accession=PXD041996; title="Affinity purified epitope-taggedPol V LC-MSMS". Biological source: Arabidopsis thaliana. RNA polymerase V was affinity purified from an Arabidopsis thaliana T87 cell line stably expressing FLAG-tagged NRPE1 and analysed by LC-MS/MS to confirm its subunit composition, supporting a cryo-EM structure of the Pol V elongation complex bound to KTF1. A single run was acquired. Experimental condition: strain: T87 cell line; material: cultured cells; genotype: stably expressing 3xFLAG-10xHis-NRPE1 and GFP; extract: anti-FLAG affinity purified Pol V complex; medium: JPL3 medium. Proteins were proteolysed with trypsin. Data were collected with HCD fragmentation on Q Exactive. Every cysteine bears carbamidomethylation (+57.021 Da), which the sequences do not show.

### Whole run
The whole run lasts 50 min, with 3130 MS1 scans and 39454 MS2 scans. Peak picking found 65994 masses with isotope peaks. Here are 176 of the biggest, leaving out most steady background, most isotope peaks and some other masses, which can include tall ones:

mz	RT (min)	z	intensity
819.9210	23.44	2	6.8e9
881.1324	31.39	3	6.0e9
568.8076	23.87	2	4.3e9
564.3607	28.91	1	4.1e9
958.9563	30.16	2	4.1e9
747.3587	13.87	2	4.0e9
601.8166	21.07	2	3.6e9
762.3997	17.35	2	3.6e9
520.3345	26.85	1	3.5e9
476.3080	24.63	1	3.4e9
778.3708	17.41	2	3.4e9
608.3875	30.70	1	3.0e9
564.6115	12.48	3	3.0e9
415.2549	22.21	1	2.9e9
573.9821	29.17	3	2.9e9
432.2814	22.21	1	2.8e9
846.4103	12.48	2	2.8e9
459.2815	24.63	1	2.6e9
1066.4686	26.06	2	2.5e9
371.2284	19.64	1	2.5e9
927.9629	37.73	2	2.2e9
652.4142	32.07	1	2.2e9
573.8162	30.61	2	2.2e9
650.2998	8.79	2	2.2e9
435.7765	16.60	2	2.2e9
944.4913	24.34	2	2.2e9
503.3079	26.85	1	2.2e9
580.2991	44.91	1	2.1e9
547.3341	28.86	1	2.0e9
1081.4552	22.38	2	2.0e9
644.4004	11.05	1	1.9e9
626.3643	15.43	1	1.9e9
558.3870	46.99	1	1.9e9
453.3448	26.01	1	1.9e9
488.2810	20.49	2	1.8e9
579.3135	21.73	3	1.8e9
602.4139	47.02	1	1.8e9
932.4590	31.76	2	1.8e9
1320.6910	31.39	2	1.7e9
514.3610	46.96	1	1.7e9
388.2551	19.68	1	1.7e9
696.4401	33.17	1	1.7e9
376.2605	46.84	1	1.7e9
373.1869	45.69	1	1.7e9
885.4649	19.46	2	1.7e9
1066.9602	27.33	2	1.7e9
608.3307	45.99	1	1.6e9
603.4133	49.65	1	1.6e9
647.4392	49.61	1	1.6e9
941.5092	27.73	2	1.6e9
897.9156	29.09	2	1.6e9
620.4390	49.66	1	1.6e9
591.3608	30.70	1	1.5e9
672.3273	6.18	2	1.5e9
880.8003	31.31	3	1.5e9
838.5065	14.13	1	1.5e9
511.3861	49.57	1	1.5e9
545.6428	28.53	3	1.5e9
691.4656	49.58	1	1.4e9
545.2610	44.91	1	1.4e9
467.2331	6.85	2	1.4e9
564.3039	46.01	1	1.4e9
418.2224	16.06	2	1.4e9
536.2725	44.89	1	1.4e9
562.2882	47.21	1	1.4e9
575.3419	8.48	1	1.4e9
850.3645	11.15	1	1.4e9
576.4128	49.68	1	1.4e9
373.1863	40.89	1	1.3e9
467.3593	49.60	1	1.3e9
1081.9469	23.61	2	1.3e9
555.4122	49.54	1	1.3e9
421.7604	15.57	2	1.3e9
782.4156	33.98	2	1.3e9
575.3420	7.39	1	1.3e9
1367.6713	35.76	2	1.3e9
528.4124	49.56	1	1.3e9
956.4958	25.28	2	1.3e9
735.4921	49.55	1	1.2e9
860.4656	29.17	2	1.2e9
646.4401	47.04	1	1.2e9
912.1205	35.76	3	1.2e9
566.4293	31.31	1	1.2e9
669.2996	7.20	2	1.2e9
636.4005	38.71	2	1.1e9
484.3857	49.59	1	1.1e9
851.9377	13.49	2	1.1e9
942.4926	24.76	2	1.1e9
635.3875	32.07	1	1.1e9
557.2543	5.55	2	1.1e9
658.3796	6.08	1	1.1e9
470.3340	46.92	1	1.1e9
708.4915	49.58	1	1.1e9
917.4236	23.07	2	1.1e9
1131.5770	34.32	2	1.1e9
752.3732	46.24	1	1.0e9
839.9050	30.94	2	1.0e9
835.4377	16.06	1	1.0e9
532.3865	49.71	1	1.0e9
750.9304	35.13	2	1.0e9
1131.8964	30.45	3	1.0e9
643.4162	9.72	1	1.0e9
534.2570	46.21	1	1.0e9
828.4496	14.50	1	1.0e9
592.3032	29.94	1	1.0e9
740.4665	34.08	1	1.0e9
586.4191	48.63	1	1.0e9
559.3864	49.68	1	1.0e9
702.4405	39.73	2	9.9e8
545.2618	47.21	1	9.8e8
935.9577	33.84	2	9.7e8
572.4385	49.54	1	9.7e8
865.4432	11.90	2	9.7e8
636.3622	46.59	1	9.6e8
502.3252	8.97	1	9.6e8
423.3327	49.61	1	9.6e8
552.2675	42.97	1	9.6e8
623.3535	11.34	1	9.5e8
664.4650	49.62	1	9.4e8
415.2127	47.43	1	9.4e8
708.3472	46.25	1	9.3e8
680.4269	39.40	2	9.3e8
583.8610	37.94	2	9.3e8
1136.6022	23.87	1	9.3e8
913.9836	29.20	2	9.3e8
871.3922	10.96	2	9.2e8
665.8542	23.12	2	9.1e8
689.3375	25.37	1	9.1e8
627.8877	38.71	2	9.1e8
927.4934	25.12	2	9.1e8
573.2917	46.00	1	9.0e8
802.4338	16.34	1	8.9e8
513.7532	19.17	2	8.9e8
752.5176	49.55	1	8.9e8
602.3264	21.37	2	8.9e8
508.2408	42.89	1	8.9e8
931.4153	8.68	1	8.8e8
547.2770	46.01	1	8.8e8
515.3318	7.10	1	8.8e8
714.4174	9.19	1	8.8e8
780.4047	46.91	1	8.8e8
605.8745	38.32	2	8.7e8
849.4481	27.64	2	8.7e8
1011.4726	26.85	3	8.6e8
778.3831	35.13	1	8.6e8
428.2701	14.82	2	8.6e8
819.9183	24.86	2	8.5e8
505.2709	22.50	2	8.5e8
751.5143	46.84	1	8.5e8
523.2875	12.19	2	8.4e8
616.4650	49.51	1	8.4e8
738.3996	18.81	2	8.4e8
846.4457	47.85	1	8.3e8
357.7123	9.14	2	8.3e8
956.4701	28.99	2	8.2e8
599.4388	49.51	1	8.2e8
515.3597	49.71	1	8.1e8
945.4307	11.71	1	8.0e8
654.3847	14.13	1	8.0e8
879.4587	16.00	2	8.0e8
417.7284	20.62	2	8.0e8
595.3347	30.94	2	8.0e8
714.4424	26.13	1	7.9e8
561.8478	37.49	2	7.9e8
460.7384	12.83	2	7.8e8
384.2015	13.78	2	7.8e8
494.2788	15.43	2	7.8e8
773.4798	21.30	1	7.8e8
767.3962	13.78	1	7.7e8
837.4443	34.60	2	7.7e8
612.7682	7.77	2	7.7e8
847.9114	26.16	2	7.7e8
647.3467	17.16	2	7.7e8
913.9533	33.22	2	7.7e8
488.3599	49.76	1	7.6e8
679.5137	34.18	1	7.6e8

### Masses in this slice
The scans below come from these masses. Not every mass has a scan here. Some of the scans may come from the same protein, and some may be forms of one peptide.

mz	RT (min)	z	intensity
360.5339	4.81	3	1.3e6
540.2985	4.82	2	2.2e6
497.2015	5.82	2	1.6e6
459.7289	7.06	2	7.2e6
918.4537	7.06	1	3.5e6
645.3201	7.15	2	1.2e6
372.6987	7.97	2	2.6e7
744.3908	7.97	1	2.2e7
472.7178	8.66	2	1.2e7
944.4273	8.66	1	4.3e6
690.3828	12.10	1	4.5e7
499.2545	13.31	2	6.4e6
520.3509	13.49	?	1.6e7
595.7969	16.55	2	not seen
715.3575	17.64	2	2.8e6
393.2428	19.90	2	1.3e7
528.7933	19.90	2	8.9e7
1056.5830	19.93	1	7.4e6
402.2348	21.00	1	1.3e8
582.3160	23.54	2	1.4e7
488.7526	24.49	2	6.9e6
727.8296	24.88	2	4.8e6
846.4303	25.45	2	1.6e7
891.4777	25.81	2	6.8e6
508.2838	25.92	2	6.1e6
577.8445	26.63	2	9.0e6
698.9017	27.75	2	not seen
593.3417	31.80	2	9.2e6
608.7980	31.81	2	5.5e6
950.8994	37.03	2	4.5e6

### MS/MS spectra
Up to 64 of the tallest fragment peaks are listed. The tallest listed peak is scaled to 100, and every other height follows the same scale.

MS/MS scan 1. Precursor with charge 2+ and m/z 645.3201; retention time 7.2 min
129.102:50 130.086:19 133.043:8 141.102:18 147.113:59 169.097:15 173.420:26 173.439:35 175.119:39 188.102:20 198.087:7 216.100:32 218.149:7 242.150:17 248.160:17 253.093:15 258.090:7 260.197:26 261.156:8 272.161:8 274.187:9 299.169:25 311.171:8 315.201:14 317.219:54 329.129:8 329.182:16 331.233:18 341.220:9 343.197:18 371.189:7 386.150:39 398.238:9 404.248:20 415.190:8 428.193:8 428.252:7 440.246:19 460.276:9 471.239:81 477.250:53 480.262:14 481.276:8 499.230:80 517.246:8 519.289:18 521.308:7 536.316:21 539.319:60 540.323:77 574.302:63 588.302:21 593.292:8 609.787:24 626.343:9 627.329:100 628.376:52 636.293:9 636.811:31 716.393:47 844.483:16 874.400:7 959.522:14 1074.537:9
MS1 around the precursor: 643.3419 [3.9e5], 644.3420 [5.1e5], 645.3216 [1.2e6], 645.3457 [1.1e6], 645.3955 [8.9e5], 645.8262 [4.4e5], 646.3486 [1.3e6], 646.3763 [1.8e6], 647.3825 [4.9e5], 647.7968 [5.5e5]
Labelled peaks:
147.11 → y(1) +K
260.20 → y(2) +L
331.23 → y(3) +A
460.28 → y(4) +E
716.39 → y(7) +AGQ
844.48 → y(8) +K
959.52 → y(9) +D
480.26 → y(9)^2
1074.54 → y(10) +D
588.30 → y(11)^2 +T
216.10 → b(2) +NT
129.10 → y(1)-H2O
130.09 → y(1)-NH3
198.09 → b(2)-H2O
188.10 → a(2)
636.81 → p-NH3^2
Sequence: NTDDKAGQEALK (99%)
Protein: Succinate dehydrogenase subunit 5, mitochondrial (SDH5, Q9SX77)

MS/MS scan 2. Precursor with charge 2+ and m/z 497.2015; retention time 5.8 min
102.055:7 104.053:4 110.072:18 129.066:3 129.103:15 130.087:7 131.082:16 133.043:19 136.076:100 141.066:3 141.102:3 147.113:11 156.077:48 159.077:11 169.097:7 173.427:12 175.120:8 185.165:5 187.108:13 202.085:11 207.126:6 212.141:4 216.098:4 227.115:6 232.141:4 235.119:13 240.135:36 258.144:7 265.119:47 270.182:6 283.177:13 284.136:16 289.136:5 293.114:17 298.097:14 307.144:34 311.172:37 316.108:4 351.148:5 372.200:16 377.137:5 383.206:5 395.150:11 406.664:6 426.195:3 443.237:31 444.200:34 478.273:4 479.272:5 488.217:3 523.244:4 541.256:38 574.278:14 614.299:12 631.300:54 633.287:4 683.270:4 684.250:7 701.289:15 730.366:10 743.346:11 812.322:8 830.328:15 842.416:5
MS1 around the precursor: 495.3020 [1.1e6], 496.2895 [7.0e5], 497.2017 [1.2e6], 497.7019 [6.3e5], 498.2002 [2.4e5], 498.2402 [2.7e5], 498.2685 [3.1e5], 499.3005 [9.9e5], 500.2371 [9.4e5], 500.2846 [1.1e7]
Labelled peaks:
147.11 → y(1) +K
307.14 → y(2) +C
444.20 → y(3) +H
541.26 → y(4) +P
701.29 → y(5) +C
351.15 → y(5)^2
830.33 → y(6) +E
293.11 → b(2) +YE
129.10 → y(1)-H2O
130.09 → y(1)-NH3
289.14 → y(2)-H2O
426.20 → y(3)-H2O
523.24 → y(4)-H2O
812.32 → y(6)-H2O
406.66 → y(6)-H2O^2
265.12 → a(2)
395.15 → CPH internal
102.06 → immonium E
110.07 → immonium H
133.04 → immonium C(cam)
136.08 → immonium Y
Sequence: YECPHCK (99%)
Protein: Protein METHYLENE BLUE SENSITIVITY 2 (MBS2, Q9FFD8) (or a close relative)

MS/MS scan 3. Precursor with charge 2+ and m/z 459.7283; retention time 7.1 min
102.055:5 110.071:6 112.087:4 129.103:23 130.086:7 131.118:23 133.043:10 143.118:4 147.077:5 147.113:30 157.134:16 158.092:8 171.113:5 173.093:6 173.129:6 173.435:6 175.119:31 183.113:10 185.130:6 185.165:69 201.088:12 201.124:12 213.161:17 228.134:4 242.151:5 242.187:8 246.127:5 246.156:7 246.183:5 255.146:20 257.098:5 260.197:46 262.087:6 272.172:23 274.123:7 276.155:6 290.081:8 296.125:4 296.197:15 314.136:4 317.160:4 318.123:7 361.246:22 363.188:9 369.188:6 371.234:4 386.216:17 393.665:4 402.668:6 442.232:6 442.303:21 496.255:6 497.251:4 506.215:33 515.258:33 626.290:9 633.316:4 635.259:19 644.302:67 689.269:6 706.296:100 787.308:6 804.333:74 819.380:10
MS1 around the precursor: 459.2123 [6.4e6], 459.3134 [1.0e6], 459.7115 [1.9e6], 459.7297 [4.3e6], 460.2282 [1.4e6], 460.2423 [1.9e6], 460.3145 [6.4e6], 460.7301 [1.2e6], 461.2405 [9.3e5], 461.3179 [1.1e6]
Labelled peaks:
175.12 → y(1) +R
506.22 → y(4) +GNC
635.26 → y(5) +E
706.30 → y(6) +A
819.38 → y(7) +I
213.16 → b(2) +VI
158.09 → y(1)-NH3
318.12 → y(2)-NH3
689.27 → y(6)-NH3
185.17 → a(2)
102.06 → immonium E
112.09 → immonium R-NH3
133.04 → immonium C(cam)
Sequence: VIAEGNCR (99%)
Protein: Isocitrate dehydrogenase [NAD] regulatory subunit 2, mitochondrial (IDH2, P93032)

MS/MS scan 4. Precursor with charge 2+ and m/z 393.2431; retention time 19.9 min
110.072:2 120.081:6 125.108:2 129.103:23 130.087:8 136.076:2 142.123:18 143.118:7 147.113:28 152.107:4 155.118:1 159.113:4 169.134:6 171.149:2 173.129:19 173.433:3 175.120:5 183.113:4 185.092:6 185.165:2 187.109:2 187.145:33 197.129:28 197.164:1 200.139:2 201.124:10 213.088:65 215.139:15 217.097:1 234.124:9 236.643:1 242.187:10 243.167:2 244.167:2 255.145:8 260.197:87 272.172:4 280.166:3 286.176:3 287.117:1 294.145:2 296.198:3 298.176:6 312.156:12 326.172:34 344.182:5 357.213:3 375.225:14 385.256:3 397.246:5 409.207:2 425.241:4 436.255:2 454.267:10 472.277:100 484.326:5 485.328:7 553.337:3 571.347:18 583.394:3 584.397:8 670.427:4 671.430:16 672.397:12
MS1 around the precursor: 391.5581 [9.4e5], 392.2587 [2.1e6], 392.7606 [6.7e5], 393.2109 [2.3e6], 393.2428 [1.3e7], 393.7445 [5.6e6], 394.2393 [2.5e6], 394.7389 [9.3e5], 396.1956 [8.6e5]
Labelled peaks:
147.11 → y(1) +K
260.20 → y(2) +L
375.23 → y(3) +D
472.28 → y(4) +P
236.64 → y(4)^2
571.35 → y(5) +V
286.18 → y(5)^2
672.40 → y(6) +T
215.14 → b(2) +IT
129.10 → y(1)-H2O
130.09 → y(1)-NH3
242.19 → y(2)-H2O
357.21 → y(3)-H2O
454.27 → y(4)-H2O
553.34 → y(5)-H2O
197.13 → b(2)-H2O
296.20 → b(3)-H2O
187.15 → a(2)
173.13 → TV-CO internal
183.11 → TV-H2O internal
185.09 → PD-CO internal
201.12 → TV internal
213.09 → PD internal
280.17 → TVP-H2O internal
298.18 → TVP internal
312.16 → VPD internal
326.17 → PDL internal
425.24 → VPDL internal
Sequence: ITVPDLK (98%)
Protein: Protein METHYLENE BLUE SENSITIVITY 2 (MBS2, Q9FFD8)

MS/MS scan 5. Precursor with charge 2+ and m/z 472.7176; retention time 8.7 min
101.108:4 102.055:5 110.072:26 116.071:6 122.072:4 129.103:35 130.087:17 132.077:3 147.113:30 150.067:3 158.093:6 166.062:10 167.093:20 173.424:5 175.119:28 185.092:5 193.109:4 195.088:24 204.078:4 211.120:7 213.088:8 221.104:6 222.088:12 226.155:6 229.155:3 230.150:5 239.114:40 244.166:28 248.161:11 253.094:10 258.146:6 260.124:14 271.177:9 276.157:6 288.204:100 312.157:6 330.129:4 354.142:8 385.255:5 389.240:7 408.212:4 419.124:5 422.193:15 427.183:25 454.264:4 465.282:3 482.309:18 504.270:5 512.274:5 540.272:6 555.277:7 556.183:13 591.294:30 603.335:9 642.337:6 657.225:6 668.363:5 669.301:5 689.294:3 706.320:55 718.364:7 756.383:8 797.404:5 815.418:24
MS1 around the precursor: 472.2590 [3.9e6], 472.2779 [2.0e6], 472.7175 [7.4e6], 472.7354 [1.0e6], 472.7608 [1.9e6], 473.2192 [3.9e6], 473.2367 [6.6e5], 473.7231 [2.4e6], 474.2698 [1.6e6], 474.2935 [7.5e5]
Labelled peaks:
175.12 → y(1) +R
288.20 → y(2) +L
591.29 → y(5) +GMD
706.32 → y(6) +D
422.19 → y(7)^2 +H
239.11 → b(2) +TH
354.14 → b(3) +D
657.23 → b(6) +GMD
158.09 → y(1)-NH3
271.18 → y(2)-NH3
689.29 → y(6)-NH3
221.10 → b(2)-H2O
211.12 → a(2)
253.09 → HD internal
419.12 → DGMD internal
110.07 → immonium H
Sequence: THDGMDLR (99%)
Protein: Guanosine nucleotide diphosphate dissociation inhibitor 1 (GDI1, Q96254)
Apparently also in the isolation window: KPDVDIEK (2+), giving y(1) 147.11, b(2) 226.16, y(2) 276.16, y(3) 389.24, y(4) 504.27, b(5) 555.28, y(5) 603.34, b(6) 668.36, y(6) 718.36, b(7) 797.40, y(7) 815.42

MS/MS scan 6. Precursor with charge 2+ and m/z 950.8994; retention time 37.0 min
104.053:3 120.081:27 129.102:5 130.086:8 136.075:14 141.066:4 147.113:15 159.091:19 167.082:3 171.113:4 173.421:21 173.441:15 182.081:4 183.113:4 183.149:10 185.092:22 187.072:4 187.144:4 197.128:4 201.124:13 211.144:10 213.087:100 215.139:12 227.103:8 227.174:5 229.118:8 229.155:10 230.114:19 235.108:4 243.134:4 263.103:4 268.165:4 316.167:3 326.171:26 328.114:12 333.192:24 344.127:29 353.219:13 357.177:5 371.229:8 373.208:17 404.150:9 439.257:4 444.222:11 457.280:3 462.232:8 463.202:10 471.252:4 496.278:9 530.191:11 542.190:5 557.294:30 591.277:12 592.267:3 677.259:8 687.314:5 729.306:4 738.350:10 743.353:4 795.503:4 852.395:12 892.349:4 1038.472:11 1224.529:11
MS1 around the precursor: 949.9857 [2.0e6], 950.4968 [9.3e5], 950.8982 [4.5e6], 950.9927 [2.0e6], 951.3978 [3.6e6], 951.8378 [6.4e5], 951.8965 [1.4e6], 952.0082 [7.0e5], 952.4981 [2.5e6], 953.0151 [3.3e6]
Labelled peaks:
147.11 → y(1) +K
333.19 → y(2) +W
462.23 → y(3) +E
591.28 → y(4) +E
738.35 → y(5) +F
852.40 → y(6) +N
1038.47 → y(7) +W
1224.53 → y(9) +GE
187.07 → b(2) +AD
530.19 → b(5) +PDM
677.26 → b(6) +F
129.10 → y(1)-H2O
130.09 → y(1)-NH3
316.17 → y(2)-NH3
444.22 → y(3)-H2O
328.11 → DPD internal
344.13 → PDM internal
104.05 → immonium M
120.08 → immonium F
159.09 → immonium W
Sequence: ADPDMFGEWNFEEWK (99%)
Protein: AIG2-like protein A (AIG2LA, Q9FIX2)

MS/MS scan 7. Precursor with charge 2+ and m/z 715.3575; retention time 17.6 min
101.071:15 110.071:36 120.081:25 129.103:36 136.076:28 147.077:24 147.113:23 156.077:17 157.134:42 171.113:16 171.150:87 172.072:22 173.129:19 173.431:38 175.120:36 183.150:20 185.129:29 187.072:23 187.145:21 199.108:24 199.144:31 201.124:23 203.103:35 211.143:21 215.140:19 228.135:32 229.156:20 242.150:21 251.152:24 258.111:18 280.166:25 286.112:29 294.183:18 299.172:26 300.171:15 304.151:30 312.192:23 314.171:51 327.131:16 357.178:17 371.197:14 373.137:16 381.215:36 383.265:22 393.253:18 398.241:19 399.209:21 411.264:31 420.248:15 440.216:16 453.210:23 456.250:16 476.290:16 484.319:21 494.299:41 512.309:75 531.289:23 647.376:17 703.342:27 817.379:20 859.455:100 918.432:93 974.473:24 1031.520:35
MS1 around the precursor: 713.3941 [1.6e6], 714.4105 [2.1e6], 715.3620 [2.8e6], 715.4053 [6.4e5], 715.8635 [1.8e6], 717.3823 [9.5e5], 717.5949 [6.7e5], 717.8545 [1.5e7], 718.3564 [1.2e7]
Labelled peaks:
147.11 → y(1) +K
420.25 → y(4) +SVS
647.38 → y(6) +NL
859.46 → y(8) +PD
974.47 → y(9) +D
199.14 → b(2) +VV
314.17 → b(3) +D
456.25 → b(5) +AA
129.10 → y(1)-H2O
171.15 → a(2)
258.11 → DAA internal
327.13 → PDN internal
357.18 → VDAA internal
373.14 → DAAD internal
440.22 → PDNL internal
Sequence: VVDAADPDNLSVSK (90%)
Protein: ADP-ribosylation factor-like protein 8a (ARL8A, Q8VY57) (or a close relative)

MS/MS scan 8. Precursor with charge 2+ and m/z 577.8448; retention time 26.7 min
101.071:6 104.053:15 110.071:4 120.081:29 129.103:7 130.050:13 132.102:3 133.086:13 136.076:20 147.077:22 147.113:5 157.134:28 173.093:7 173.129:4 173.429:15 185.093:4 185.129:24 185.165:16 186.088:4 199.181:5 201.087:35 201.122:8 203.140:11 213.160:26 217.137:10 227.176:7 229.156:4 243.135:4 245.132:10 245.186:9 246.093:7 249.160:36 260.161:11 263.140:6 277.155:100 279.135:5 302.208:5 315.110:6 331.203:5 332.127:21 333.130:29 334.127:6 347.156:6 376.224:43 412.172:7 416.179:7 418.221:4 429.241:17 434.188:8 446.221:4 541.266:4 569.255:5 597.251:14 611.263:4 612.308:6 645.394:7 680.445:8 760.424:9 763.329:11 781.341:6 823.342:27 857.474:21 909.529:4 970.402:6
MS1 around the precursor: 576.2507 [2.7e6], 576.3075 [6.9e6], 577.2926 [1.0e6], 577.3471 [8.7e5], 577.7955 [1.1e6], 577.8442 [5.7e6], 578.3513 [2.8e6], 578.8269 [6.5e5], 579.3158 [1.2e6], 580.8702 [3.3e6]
Labelled peaks:
147.11 → y(1) +K
645.39 → y(7)
760.42 → y(8) +D
857.47 → y(9) +P
429.24 → y(9)^2
185.13 → b(2) +AL
129.10 → y(1)-H2O
229.16 → y(2)-NH3
157.13 → a(2)
Sequence: ALLPDGSALAVK (90%)
Protein: Inactive LRR receptor-like serine/threonine-protein kinase BIR2 (BIR2, Q9LSI9)

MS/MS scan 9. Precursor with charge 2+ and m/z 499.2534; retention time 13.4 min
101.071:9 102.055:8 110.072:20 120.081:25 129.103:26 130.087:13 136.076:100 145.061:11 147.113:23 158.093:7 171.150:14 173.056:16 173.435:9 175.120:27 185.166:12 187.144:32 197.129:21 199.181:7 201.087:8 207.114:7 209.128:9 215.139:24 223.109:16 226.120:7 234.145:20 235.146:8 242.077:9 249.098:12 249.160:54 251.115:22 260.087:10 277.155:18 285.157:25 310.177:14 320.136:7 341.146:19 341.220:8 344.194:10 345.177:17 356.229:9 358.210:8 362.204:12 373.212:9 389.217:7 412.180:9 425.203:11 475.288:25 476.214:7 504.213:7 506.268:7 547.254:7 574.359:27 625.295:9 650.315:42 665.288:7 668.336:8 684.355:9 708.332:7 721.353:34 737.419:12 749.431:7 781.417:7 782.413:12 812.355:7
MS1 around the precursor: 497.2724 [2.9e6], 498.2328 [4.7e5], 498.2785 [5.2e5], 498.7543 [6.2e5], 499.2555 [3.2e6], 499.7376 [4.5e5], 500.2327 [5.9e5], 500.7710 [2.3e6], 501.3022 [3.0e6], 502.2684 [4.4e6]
Labelled peaks:
147.11 → y(1) +K
310.18 → y(2) +Y
425.20 → y(3) +D
650.32 → y(5) +PQ
721.35 → y(6) +A
277.16 → b(2) +LY
129.10 → y(1)-H2O
130.09 → y(1)-NH3
249.16 → a(2)
341.15 → PQD internal
412.18 → APQD internal
504.21 → PQDY internal
101.07 → immonium Q
136.08 → immonium Y
Sequence: LYAPQDYK (99%)
Protein: Large ribosomal subunit protein uL10c (At3g12370, A0A384KKH5)

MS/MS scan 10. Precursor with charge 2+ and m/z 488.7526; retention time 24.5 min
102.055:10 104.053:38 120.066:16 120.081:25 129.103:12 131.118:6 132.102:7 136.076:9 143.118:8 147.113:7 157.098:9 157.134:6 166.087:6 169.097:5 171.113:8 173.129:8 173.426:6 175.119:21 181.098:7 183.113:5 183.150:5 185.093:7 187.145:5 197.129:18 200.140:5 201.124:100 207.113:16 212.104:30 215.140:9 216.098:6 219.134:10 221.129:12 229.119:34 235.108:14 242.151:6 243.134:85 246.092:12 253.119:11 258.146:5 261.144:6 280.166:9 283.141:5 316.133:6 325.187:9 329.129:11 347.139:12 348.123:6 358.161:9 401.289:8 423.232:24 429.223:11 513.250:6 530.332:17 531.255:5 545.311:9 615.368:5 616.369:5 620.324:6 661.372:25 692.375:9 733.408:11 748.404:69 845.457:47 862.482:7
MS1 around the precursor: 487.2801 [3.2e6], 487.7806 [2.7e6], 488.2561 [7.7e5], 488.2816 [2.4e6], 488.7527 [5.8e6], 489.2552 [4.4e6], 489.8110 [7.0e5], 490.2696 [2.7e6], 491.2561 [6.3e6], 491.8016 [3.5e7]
Labelled peaks:
175.12 → y(1) +R
401.29 → y(3) +IL
530.33 → y(4) +E
661.37 → y(5) +M
748.40 → y(6) +S
845.46 → y(7) +P
423.23 → y(7)^2
316.13 → b(3) +MPS
348.12 → SME internal
102.06 → immonium E
104.05 → immonium M
Sequence: MPSMEILR (99%)
Protein: Uncharacterized protein At2g18900 (At2g18900, O64620)

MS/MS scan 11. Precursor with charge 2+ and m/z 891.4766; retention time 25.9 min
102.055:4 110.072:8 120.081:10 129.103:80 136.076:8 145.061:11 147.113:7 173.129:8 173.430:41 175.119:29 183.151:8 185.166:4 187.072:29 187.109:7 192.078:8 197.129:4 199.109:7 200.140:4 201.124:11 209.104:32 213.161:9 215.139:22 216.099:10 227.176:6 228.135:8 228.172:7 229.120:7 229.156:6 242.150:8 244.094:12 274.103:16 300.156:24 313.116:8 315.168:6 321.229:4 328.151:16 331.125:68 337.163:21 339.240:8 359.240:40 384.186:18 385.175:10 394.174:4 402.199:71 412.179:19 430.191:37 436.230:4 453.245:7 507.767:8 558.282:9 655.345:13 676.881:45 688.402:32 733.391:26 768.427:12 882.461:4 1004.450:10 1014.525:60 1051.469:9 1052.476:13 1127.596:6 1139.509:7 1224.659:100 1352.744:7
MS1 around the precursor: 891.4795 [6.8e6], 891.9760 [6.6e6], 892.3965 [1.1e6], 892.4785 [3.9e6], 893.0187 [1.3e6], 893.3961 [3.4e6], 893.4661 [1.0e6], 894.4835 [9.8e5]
Labelled peaks:
175.12 → y(1) +R
359.24 → y(3) +AL
688.40 → y(6) +ITD
1014.53 → y(9) +PND
507.77 → y(9)^2
1127.60 → y(10) +L
1224.66 → y(11) +P
1352.74 → y(12) +K
676.88 → y(12)^2
145.06 → b(2) +SG
274.10 → b(3) +E
331.13 → b(4) +G
430.19 → b(5) +V
558.28 → b(6) +K
655.35 → b(7) +P
768.43 → b(8) +L
313.12 → b(4)-H2O
412.18 → b(5)-H2O
402.20 → a(5)
882.46 → p-H2O^2
187.07 → GE internal
197.13 → IT-H2O internal
201.12 → DI-CO internal
215.14 → IT internal
228.17 → VK internal
229.12 → DI internal
244.09 → GEG internal
300.16 → DAL internal
339.24 → KPL internal
102.06 → immonium E
Sequence: SGEGVKPLPNDITDALR (99%)
Protein: Succinate dehydrogenase subunit 5, mitochondrial (SDH5, Q9SX77)

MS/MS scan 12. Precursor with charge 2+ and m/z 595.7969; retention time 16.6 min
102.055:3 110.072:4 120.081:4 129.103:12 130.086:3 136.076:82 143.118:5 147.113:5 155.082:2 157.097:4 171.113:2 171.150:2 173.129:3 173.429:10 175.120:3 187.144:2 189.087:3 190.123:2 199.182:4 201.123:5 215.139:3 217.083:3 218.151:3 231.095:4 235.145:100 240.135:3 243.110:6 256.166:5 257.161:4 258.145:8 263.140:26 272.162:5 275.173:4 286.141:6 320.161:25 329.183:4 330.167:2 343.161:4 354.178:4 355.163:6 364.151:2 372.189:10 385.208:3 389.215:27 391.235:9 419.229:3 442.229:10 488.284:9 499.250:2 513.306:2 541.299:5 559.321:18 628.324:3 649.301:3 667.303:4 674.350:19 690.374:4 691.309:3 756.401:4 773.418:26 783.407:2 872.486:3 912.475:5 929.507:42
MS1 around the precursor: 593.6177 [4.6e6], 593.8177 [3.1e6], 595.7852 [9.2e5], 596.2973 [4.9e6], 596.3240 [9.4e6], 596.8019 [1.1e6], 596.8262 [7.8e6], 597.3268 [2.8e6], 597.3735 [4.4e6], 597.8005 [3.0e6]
Labelled peaks:
175.12 → y(1) +R
691.31 → y(5)
171.11 → b(2) +GI
258.15 → b(3) +S
628.32 → b(6) +EIQ
240.14 → b(3)-H2O
143.12 → a(2)
102.06 → immonium E
Sequence: GISEIQVCER (60%)
Protein: Uncharacterized protein At2g18900 (At2g18900, O64620), if the peptide is right
Apparently also in the isolation window: YVGVVDAVNQK (2+), giving y(1) 147.11, b(2) 263.14, y(2) 275.17, b(3) 320.16, y(3) 389.22, b(4) 419.23, y(4) 488.28, y(5) 559.32, y(6) 674.35, y(7) 773.42, y(8) 872.49, y(9) 929.51

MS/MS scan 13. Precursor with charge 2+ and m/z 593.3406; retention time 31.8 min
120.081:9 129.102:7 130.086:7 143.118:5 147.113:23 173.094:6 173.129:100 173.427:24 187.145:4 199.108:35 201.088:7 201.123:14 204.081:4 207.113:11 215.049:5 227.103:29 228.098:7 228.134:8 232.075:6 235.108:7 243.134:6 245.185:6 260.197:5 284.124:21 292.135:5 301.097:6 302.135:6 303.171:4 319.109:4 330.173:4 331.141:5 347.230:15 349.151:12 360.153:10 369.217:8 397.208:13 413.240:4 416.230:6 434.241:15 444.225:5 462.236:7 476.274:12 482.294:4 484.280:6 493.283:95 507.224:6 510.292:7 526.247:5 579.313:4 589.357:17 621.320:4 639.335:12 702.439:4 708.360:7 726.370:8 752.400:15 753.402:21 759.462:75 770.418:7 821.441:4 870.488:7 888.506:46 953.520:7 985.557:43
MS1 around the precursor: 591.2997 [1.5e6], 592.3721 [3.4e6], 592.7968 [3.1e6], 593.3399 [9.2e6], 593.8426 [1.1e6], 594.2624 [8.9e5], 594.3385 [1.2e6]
Labelled peaks:
147.11 → y(1) +K
260.20 → y(2) +I
347.23 → y(3) +S
476.27 → y(4) +E
589.36 → y(5) +L
702.44 → y(6) +L
759.46 → y(7) +G
888.51 → y(8) +E
985.56 → y(9) +P
493.28 → y(9)^2
201.12 → b(2) +SL
129.10 → y(1)-H2O
130.09 → y(1)-NH3
870.49 → y(8)-H2O
484.28 → y(9)-H2O^2
579.31 → b(6)-H2O
821.44 → b(8)-H2O
173.13 → a(2)
199.11 → PE-CO internal
227.10 → PE internal
243.13 → LE internal
284.12 → PEG internal
397.21 → LPEG internal
413.24 → EGLL internal
510.29 → PEGLL internal
639.34 → PEGLLE internal
Sequence: SLPEGLLESIK (99%)
Protein: Isocitrate dehydrogenase [NAD] regulatory subunit 2, mitochondrial (IDH2, P93032)

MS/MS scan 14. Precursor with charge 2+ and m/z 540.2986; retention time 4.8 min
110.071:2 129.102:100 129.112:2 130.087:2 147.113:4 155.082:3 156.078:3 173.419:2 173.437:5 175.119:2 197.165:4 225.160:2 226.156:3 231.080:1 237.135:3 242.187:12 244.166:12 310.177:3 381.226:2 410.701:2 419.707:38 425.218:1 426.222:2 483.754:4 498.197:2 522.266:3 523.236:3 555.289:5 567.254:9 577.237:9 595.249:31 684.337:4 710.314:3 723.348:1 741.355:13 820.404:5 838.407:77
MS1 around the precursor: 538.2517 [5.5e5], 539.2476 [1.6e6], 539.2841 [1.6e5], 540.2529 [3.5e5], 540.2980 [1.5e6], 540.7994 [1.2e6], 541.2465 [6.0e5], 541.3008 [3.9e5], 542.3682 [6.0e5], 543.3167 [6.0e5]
Labelled peaks:
147.11 → y(1) +K
244.17 → y(2) +P
381.23 → y(3) +H
555.29 → y(5) +SS
684.34 → y(6) +E
741.36 → y(7) +G
838.41 → y(8) +P
419.71 → y(8)^2
483.75 → y(9)^2 +K
242.19 → b(2) +LK
129.10 → y(1)-H2O
130.09 → y(1)-NH3
226.16 → y(2)-H2O
723.35 → y(7)-H2O
410.70 → y(8)-H2O^2
225.16 → b(2)-NH3
155.08 → PG internal
595.25 → PGESSH internal
110.07 → immonium H
Sequence: LKPGESSHPK (99%)
Protein: At5g04420 (T32M21_20, Q9LZ83)

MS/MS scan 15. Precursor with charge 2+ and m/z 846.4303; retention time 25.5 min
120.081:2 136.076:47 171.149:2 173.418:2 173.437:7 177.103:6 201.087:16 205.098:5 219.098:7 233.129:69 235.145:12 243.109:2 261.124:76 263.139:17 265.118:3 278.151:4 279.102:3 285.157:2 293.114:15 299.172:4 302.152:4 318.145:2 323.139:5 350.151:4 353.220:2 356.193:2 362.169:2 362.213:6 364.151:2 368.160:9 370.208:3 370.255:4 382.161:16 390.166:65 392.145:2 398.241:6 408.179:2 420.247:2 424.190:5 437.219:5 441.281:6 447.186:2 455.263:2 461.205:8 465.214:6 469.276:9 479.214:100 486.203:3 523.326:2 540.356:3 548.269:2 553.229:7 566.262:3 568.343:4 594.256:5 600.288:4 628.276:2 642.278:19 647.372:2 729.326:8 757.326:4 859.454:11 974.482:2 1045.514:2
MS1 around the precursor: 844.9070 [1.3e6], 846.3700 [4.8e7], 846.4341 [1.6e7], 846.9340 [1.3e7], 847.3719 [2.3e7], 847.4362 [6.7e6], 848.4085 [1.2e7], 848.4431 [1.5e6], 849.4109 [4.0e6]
Compared with scan 7, this peptide measures about 262.15 Da heavier. Recurring here: that scan's y(4), y(6), y(8) and y(9).
Labelled peaks:
420.25 → y(4)
647.37 → y(6) +NL
859.45 → y(8) +PD
974.48 → y(9) +D
1045.51 → y(10) +A
263.14 → b(2) +VY
235.15 → a(2)
136.08 → immonium Y
Sequence: VYVVDAADPDNLSVSK (75%)
Protein: ADP-ribosylation factor-like protein 8a (ARL8A, Q8VY57) (or a close relative), if the peptide is right

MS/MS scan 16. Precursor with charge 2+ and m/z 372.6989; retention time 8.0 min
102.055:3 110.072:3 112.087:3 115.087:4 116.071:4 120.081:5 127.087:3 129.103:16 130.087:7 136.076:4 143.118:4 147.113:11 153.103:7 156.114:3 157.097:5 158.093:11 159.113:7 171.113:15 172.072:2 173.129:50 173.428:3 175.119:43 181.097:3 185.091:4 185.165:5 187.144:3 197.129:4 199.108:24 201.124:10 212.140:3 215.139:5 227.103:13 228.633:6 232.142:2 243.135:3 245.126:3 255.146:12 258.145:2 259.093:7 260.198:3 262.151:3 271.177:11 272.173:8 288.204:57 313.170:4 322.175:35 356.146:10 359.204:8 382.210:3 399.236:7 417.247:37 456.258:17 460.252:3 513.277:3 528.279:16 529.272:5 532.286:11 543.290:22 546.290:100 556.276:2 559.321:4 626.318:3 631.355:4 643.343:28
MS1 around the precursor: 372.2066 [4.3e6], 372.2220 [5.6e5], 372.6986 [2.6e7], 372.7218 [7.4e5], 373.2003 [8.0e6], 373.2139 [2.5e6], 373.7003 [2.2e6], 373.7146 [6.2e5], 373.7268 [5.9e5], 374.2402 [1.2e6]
Labelled peaks:
147.11 → y(1) +K
417.25 → y(4) +NVG
546.29 → y(5) +E
643.34 → y(6) +P
322.18 → y(6)^2
199.11 → b(2) +TP
129.10 → y(1)-H2O
130.09 → y(1)-NH3
399.24 → y(4)-H2O
528.28 → y(5)-H2O
626.32 → y(6)-NH3
313.17 → y(6)-H2O^2
181.10 → b(2)-H2O
171.11 → a(2)
102.06 → immonium E
Sequence: TPENVGK (98%)
Protein: Uncharacterized protein (At5g25590, A0A178UHX9)

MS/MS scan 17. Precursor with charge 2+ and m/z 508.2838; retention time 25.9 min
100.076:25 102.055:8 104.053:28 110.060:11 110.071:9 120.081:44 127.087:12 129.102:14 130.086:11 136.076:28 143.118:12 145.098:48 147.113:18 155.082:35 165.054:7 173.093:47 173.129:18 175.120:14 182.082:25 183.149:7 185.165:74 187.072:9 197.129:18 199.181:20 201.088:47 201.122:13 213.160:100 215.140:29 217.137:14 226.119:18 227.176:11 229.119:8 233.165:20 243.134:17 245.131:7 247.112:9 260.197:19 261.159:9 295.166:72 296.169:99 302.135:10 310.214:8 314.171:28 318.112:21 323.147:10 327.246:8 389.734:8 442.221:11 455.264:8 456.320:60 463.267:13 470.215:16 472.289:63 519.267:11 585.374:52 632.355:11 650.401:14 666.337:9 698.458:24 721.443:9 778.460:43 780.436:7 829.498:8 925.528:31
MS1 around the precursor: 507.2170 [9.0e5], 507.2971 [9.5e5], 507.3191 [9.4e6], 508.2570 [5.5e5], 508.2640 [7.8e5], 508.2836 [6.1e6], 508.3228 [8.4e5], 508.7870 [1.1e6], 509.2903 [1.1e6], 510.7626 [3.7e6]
Labelled peaks:
175.12 → y(1) +R
472.29 → y(4) +PIS
585.37 → y(5) +L
698.46 → y(6) +I
829.50 → y(7) +M
187.07 → b(2) +AD
318.11 → b(3) +M
455.26 → y(4)-NH3
104.05 → immonium M
Sequence: ADMILPISR (90%)
Protein: hypothetical protein (AT9943_LOCUS11069, A0A7G2EQ97)

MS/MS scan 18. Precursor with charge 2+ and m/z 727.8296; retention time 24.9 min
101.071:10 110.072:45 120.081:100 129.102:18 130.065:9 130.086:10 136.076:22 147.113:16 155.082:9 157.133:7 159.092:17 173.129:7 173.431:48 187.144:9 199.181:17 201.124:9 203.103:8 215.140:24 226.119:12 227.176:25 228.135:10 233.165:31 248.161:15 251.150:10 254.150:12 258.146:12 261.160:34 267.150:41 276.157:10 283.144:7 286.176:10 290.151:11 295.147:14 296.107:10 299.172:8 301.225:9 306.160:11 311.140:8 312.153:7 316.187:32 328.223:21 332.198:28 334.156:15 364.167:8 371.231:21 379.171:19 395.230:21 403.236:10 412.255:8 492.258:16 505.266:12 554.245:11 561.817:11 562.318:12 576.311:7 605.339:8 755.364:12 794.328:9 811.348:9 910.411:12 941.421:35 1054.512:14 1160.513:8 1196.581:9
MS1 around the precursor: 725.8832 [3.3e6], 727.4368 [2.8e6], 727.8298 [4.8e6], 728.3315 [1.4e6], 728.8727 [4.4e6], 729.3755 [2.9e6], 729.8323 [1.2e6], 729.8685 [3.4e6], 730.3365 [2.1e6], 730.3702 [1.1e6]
Labelled peaks:
147.11 → y(1) +K
276.16 → y(2) +E
554.25 → y(4) +YD
811.35 → y(6) +QE
910.41 → y(7) +V
1160.51 → y(9) +SY
295.15 → b(2) +FF
129.10 → y(1)-H2O
130.09 → y(1)-NH3
258.15 → y(2)-H2O
794.33 → y(6)-NH3
364.17 → b(3)-H2O
267.15 → a(2)
101.07 → immonium Q
120.08 → immonium F
136.08 → immonium Y
Sequence: FFSYVQEYDEK (99%)
Protein: Guanosine nucleotide diphosphate dissociation inhibitor 1 (GDI1, Q96254)

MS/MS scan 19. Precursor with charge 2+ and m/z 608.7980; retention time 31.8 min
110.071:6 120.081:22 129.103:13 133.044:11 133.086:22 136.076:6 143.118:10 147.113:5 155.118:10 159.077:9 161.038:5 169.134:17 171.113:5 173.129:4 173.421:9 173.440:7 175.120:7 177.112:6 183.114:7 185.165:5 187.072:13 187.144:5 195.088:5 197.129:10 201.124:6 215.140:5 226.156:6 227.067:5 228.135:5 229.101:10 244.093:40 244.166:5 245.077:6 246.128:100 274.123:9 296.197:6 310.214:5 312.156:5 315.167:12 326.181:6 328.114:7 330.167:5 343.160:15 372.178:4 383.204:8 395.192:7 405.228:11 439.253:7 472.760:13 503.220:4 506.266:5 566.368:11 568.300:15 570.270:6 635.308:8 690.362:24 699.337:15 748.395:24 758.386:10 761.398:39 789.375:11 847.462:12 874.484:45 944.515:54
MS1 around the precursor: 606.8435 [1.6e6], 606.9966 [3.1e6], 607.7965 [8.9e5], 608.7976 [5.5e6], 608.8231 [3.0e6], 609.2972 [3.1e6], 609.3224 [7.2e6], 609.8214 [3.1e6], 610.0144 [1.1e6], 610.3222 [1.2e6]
Labelled peaks:
326.18 → y(3) +HAV
383.20 → y(4) +G
758.39 → y(7) +DFI
245.08 → b(2) +ED
171.11 → y(2)-H2O
227.07 → b(2)-H2O
328.11 → b(3)-H2O
110.07 → immonium H
120.08 → immonium F
Sequence: EDTIDFIGHAV (80%)
Protein: Guanosine nucleotide diphosphate dissociation inhibitor 1 (GDI1, Q96254), if the peptide is right

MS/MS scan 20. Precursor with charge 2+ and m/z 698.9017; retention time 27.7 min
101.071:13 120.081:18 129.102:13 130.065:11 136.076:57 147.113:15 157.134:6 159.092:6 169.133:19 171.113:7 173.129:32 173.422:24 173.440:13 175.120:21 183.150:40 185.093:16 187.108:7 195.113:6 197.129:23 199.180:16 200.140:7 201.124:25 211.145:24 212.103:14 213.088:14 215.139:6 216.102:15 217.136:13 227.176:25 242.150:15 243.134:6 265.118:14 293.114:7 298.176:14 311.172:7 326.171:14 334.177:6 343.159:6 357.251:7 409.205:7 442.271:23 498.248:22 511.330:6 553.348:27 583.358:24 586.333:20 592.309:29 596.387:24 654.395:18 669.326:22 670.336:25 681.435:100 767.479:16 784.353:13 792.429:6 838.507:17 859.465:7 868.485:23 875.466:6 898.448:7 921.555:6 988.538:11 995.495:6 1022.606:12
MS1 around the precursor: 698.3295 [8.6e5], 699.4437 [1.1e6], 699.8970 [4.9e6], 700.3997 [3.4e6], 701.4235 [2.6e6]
Labelled peaks:
175.12 → y(1) +R
553.35 → y(5)
654.40 → y(6) +T
767.48 → y(7) +L
197.13 → b(2) +VP
921.56 → y(9)-CH4SO
1022.61 → y(10)-CH4SO
169.13 → a(2)
Sequence: VPITM[Oxidation]ALTPPIAR at M+1 (80%)
Protein: hypothetical protein (AT9943_LOCUS7265, A0A5S9WZS5), if the peptide is right

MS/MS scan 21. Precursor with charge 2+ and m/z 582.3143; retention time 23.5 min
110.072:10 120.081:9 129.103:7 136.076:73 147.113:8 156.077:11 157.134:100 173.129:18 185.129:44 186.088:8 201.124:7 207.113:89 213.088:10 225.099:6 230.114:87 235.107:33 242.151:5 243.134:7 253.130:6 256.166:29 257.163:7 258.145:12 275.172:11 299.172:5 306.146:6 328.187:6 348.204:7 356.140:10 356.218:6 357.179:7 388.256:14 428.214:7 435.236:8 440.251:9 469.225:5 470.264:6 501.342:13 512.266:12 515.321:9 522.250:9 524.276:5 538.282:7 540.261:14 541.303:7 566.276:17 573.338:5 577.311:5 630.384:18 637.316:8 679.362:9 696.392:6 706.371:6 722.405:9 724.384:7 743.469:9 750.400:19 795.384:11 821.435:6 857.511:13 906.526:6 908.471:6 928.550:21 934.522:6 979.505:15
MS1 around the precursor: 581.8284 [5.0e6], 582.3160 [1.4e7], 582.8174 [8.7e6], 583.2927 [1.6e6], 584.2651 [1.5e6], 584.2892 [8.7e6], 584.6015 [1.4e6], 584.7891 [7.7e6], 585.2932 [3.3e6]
Labelled peaks:
230.11 → y(2) +PN
440.25 → y(4) +PI
577.31 → y(5) +H
795.38 → y(7) +MS
908.47 → y(8) +I
979.51 → y(9) +A
185.13 → b(2) +AI
256.17 → b(3) +A
724.38 → b(7)
821.44 → b(8) +P
934.52 → b(9) +I
213.09 → y(2)-NH3
538.28 → y(10)-NH3^2
706.37 → b(7)-H2O
157.13 → a(2)
696.39 → a(7)
906.53 → a(9)
348.20 → HPI internal
356.14 → MSH internal
435.24 → SHPI internal
469.23 → IMSH internal
110.07 → immonium H
Sequence: AIAIMSHPIPN (90%)
Protein: Guanosine nucleotide diphosphate dissociation inhibitor 1 (GDI1, Q96254) (or a close relative)

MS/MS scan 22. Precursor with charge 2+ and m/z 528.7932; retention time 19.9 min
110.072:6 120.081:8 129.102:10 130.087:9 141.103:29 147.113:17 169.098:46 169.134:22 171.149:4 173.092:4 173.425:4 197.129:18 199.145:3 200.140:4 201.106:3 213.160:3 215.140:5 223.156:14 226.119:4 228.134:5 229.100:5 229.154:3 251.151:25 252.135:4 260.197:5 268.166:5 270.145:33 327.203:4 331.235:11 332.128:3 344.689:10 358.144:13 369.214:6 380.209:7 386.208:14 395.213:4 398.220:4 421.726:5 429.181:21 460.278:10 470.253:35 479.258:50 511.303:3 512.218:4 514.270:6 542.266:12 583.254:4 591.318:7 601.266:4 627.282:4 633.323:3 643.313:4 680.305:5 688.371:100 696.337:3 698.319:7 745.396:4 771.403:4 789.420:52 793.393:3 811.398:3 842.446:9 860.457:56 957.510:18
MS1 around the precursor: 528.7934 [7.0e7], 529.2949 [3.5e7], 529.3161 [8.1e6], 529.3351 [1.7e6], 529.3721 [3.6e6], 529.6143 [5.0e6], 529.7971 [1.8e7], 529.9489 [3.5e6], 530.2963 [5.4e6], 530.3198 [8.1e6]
Labelled peaks:
147.11 → y(1) +K
260.20 → y(2) +L
331.24 → y(3) +A
460.28 → y(4) +E
591.32 → y(5) +M
688.37 → y(6) +P
344.69 → y(6)^2
789.42 → y(7) +T
395.21 → y(7)^2
860.46 → y(8) +A
957.51 → y(9) +P
479.26 → y(9)^2
197.13 → b(2) +VP
268.17 → b(3) +A
369.21 → b(4) +T
129.10 → y(1)-H2O
130.09 → y(1)-NH3
771.40 → y(7)-H2O
386.21 → y(7)-H2O^2
842.45 → y(8)-H2O
421.73 → y(8)-H2O^2
470.25 → y(9)-H2O^2
169.13 → a(2)
141.10 → PA-CO internal
169.10 → PA internal
173.09 → AT internal
201.11 → PM-CO internal
229.10 → PM internal
252.14 → PAT-H2O internal
270.15 → PAT internal
332.13 → MEA internal
358.14 → PME internal
429.18 → PMEA internal
542.27 → PMEAL internal
627.28 → PATPME internal
Sequence: VPATPMEALK (99%)
Protein: Guanosine nucleotide diphosphate dissociation inhibitor 1 (GDI1, Q96254) (or a close relative)

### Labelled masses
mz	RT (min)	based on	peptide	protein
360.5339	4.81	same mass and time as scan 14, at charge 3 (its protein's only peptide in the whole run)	LKPGESSHPK	At5g04420 (Q9LZ83) (rests on one peptide)
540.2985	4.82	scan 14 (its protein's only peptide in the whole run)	LKPGESSHPK	At5g04420 (Q9LZ83) (rests on one peptide)
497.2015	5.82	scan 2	YECPHCK	MBS2 (or a close relative)
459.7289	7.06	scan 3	VIAEGNCR	IDH2
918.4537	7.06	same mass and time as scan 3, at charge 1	VIAEGNCR	IDH2
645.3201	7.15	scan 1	NTDDKAGQEALK	SDH5
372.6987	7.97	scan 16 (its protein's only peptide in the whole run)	TPENVGK	Uncharacterized protein (A0A178UHX9) (rests on one peptide)
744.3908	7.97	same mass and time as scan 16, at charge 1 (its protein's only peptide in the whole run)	TPENVGK	Uncharacterized protein (A0A178UHX9) (rests on one peptide)
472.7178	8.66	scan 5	THDGMDLR	GDI1
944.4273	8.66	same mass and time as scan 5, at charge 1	THDGMDLR	GDI1
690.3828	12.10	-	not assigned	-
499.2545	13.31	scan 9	LYAPQDYK	Large ribosomal subunit protein uL10c (A0A384KKH5)
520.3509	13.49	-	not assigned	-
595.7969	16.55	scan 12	GISEIQVCER (uncertain)	Uncharacterized protein At2g18900 (O64620), if the peptide is right
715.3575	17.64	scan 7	VVDAADPDNLSVSK	ARL8A (or a close relative)
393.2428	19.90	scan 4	ITVPDLK	MBS2
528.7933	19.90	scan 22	VPATPMEALK	GDI1 (or a close relative)
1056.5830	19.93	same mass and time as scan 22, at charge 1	VPATPMEALK	GDI1 (or a close relative)
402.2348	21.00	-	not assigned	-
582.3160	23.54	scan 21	AIAIMSHPIPN	GDI1 (or a close relative)
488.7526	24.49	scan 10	MPSMEILR	Uncharacterized protein At2g18900 (O64620)
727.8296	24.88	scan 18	FFSYVQEYDEK	GDI1
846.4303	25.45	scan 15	VYVVDAADPDNLSVSK (uncertain)	ARL8A (or a close relative), if the peptide is right
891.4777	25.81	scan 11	SGEGVKPLPNDITDALR	SDH5
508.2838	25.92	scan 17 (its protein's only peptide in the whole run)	ADMILPISR	hypothetical protein (A0A7G2EQ97) (rests on one peptide)
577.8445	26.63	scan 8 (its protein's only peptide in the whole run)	ALLPDGSALAVK	BIR2 (rests on one peptide)
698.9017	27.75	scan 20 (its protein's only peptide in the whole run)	VPITM[Oxidation]ALTPPIAR at M+1 (uncertain)	hypothetical protein (A0A5S9WZS5), if the peptide is right (rests on one peptide)
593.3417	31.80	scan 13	SLPEGLLESIK	IDH2
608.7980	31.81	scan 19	EDTIDFIGHAV (uncertain)	GDI1, if the peptide is right
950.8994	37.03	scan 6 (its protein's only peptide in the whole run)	ADPDMFGEWNFEEWK	AIG2LA (rests on one peptide)

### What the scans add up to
- Scans 1 and 11: 2 peptides of Succinate dehydrogenase subunit 5, mitochondrial (SDH5, Q9SX77). These scans cover residues 134-145 and 175-191 of its 257 residues.
- Scans 2 and 4: 2 peptides of Protein METHYLENE BLUE SENSITIVITY 2 (MBS2, Q9FFD8). These scans cover residues 47-60 of its 104 residues. 1 of the peptides could also come from a close relative.
- Scans 3 and 13: 2 peptides of Isocitrate dehydrogenase [NAD] regulatory subunit 2, mitochondrial (IDH2, P93032). These scans cover residues 80-90 and 338-345 of its 367 residues.
- Scans 5, 18, 21 and 22: 4 peptides of Guanosine nucleotide diphosphate dissociation inhibitor 1 (GDI1, Q96254). These scans cover residues 118-127, 142-152, 156-163 and 301-311 of its 445 residues. 2 of the peptides could also come from a close relative. Scan 19 may belong here too.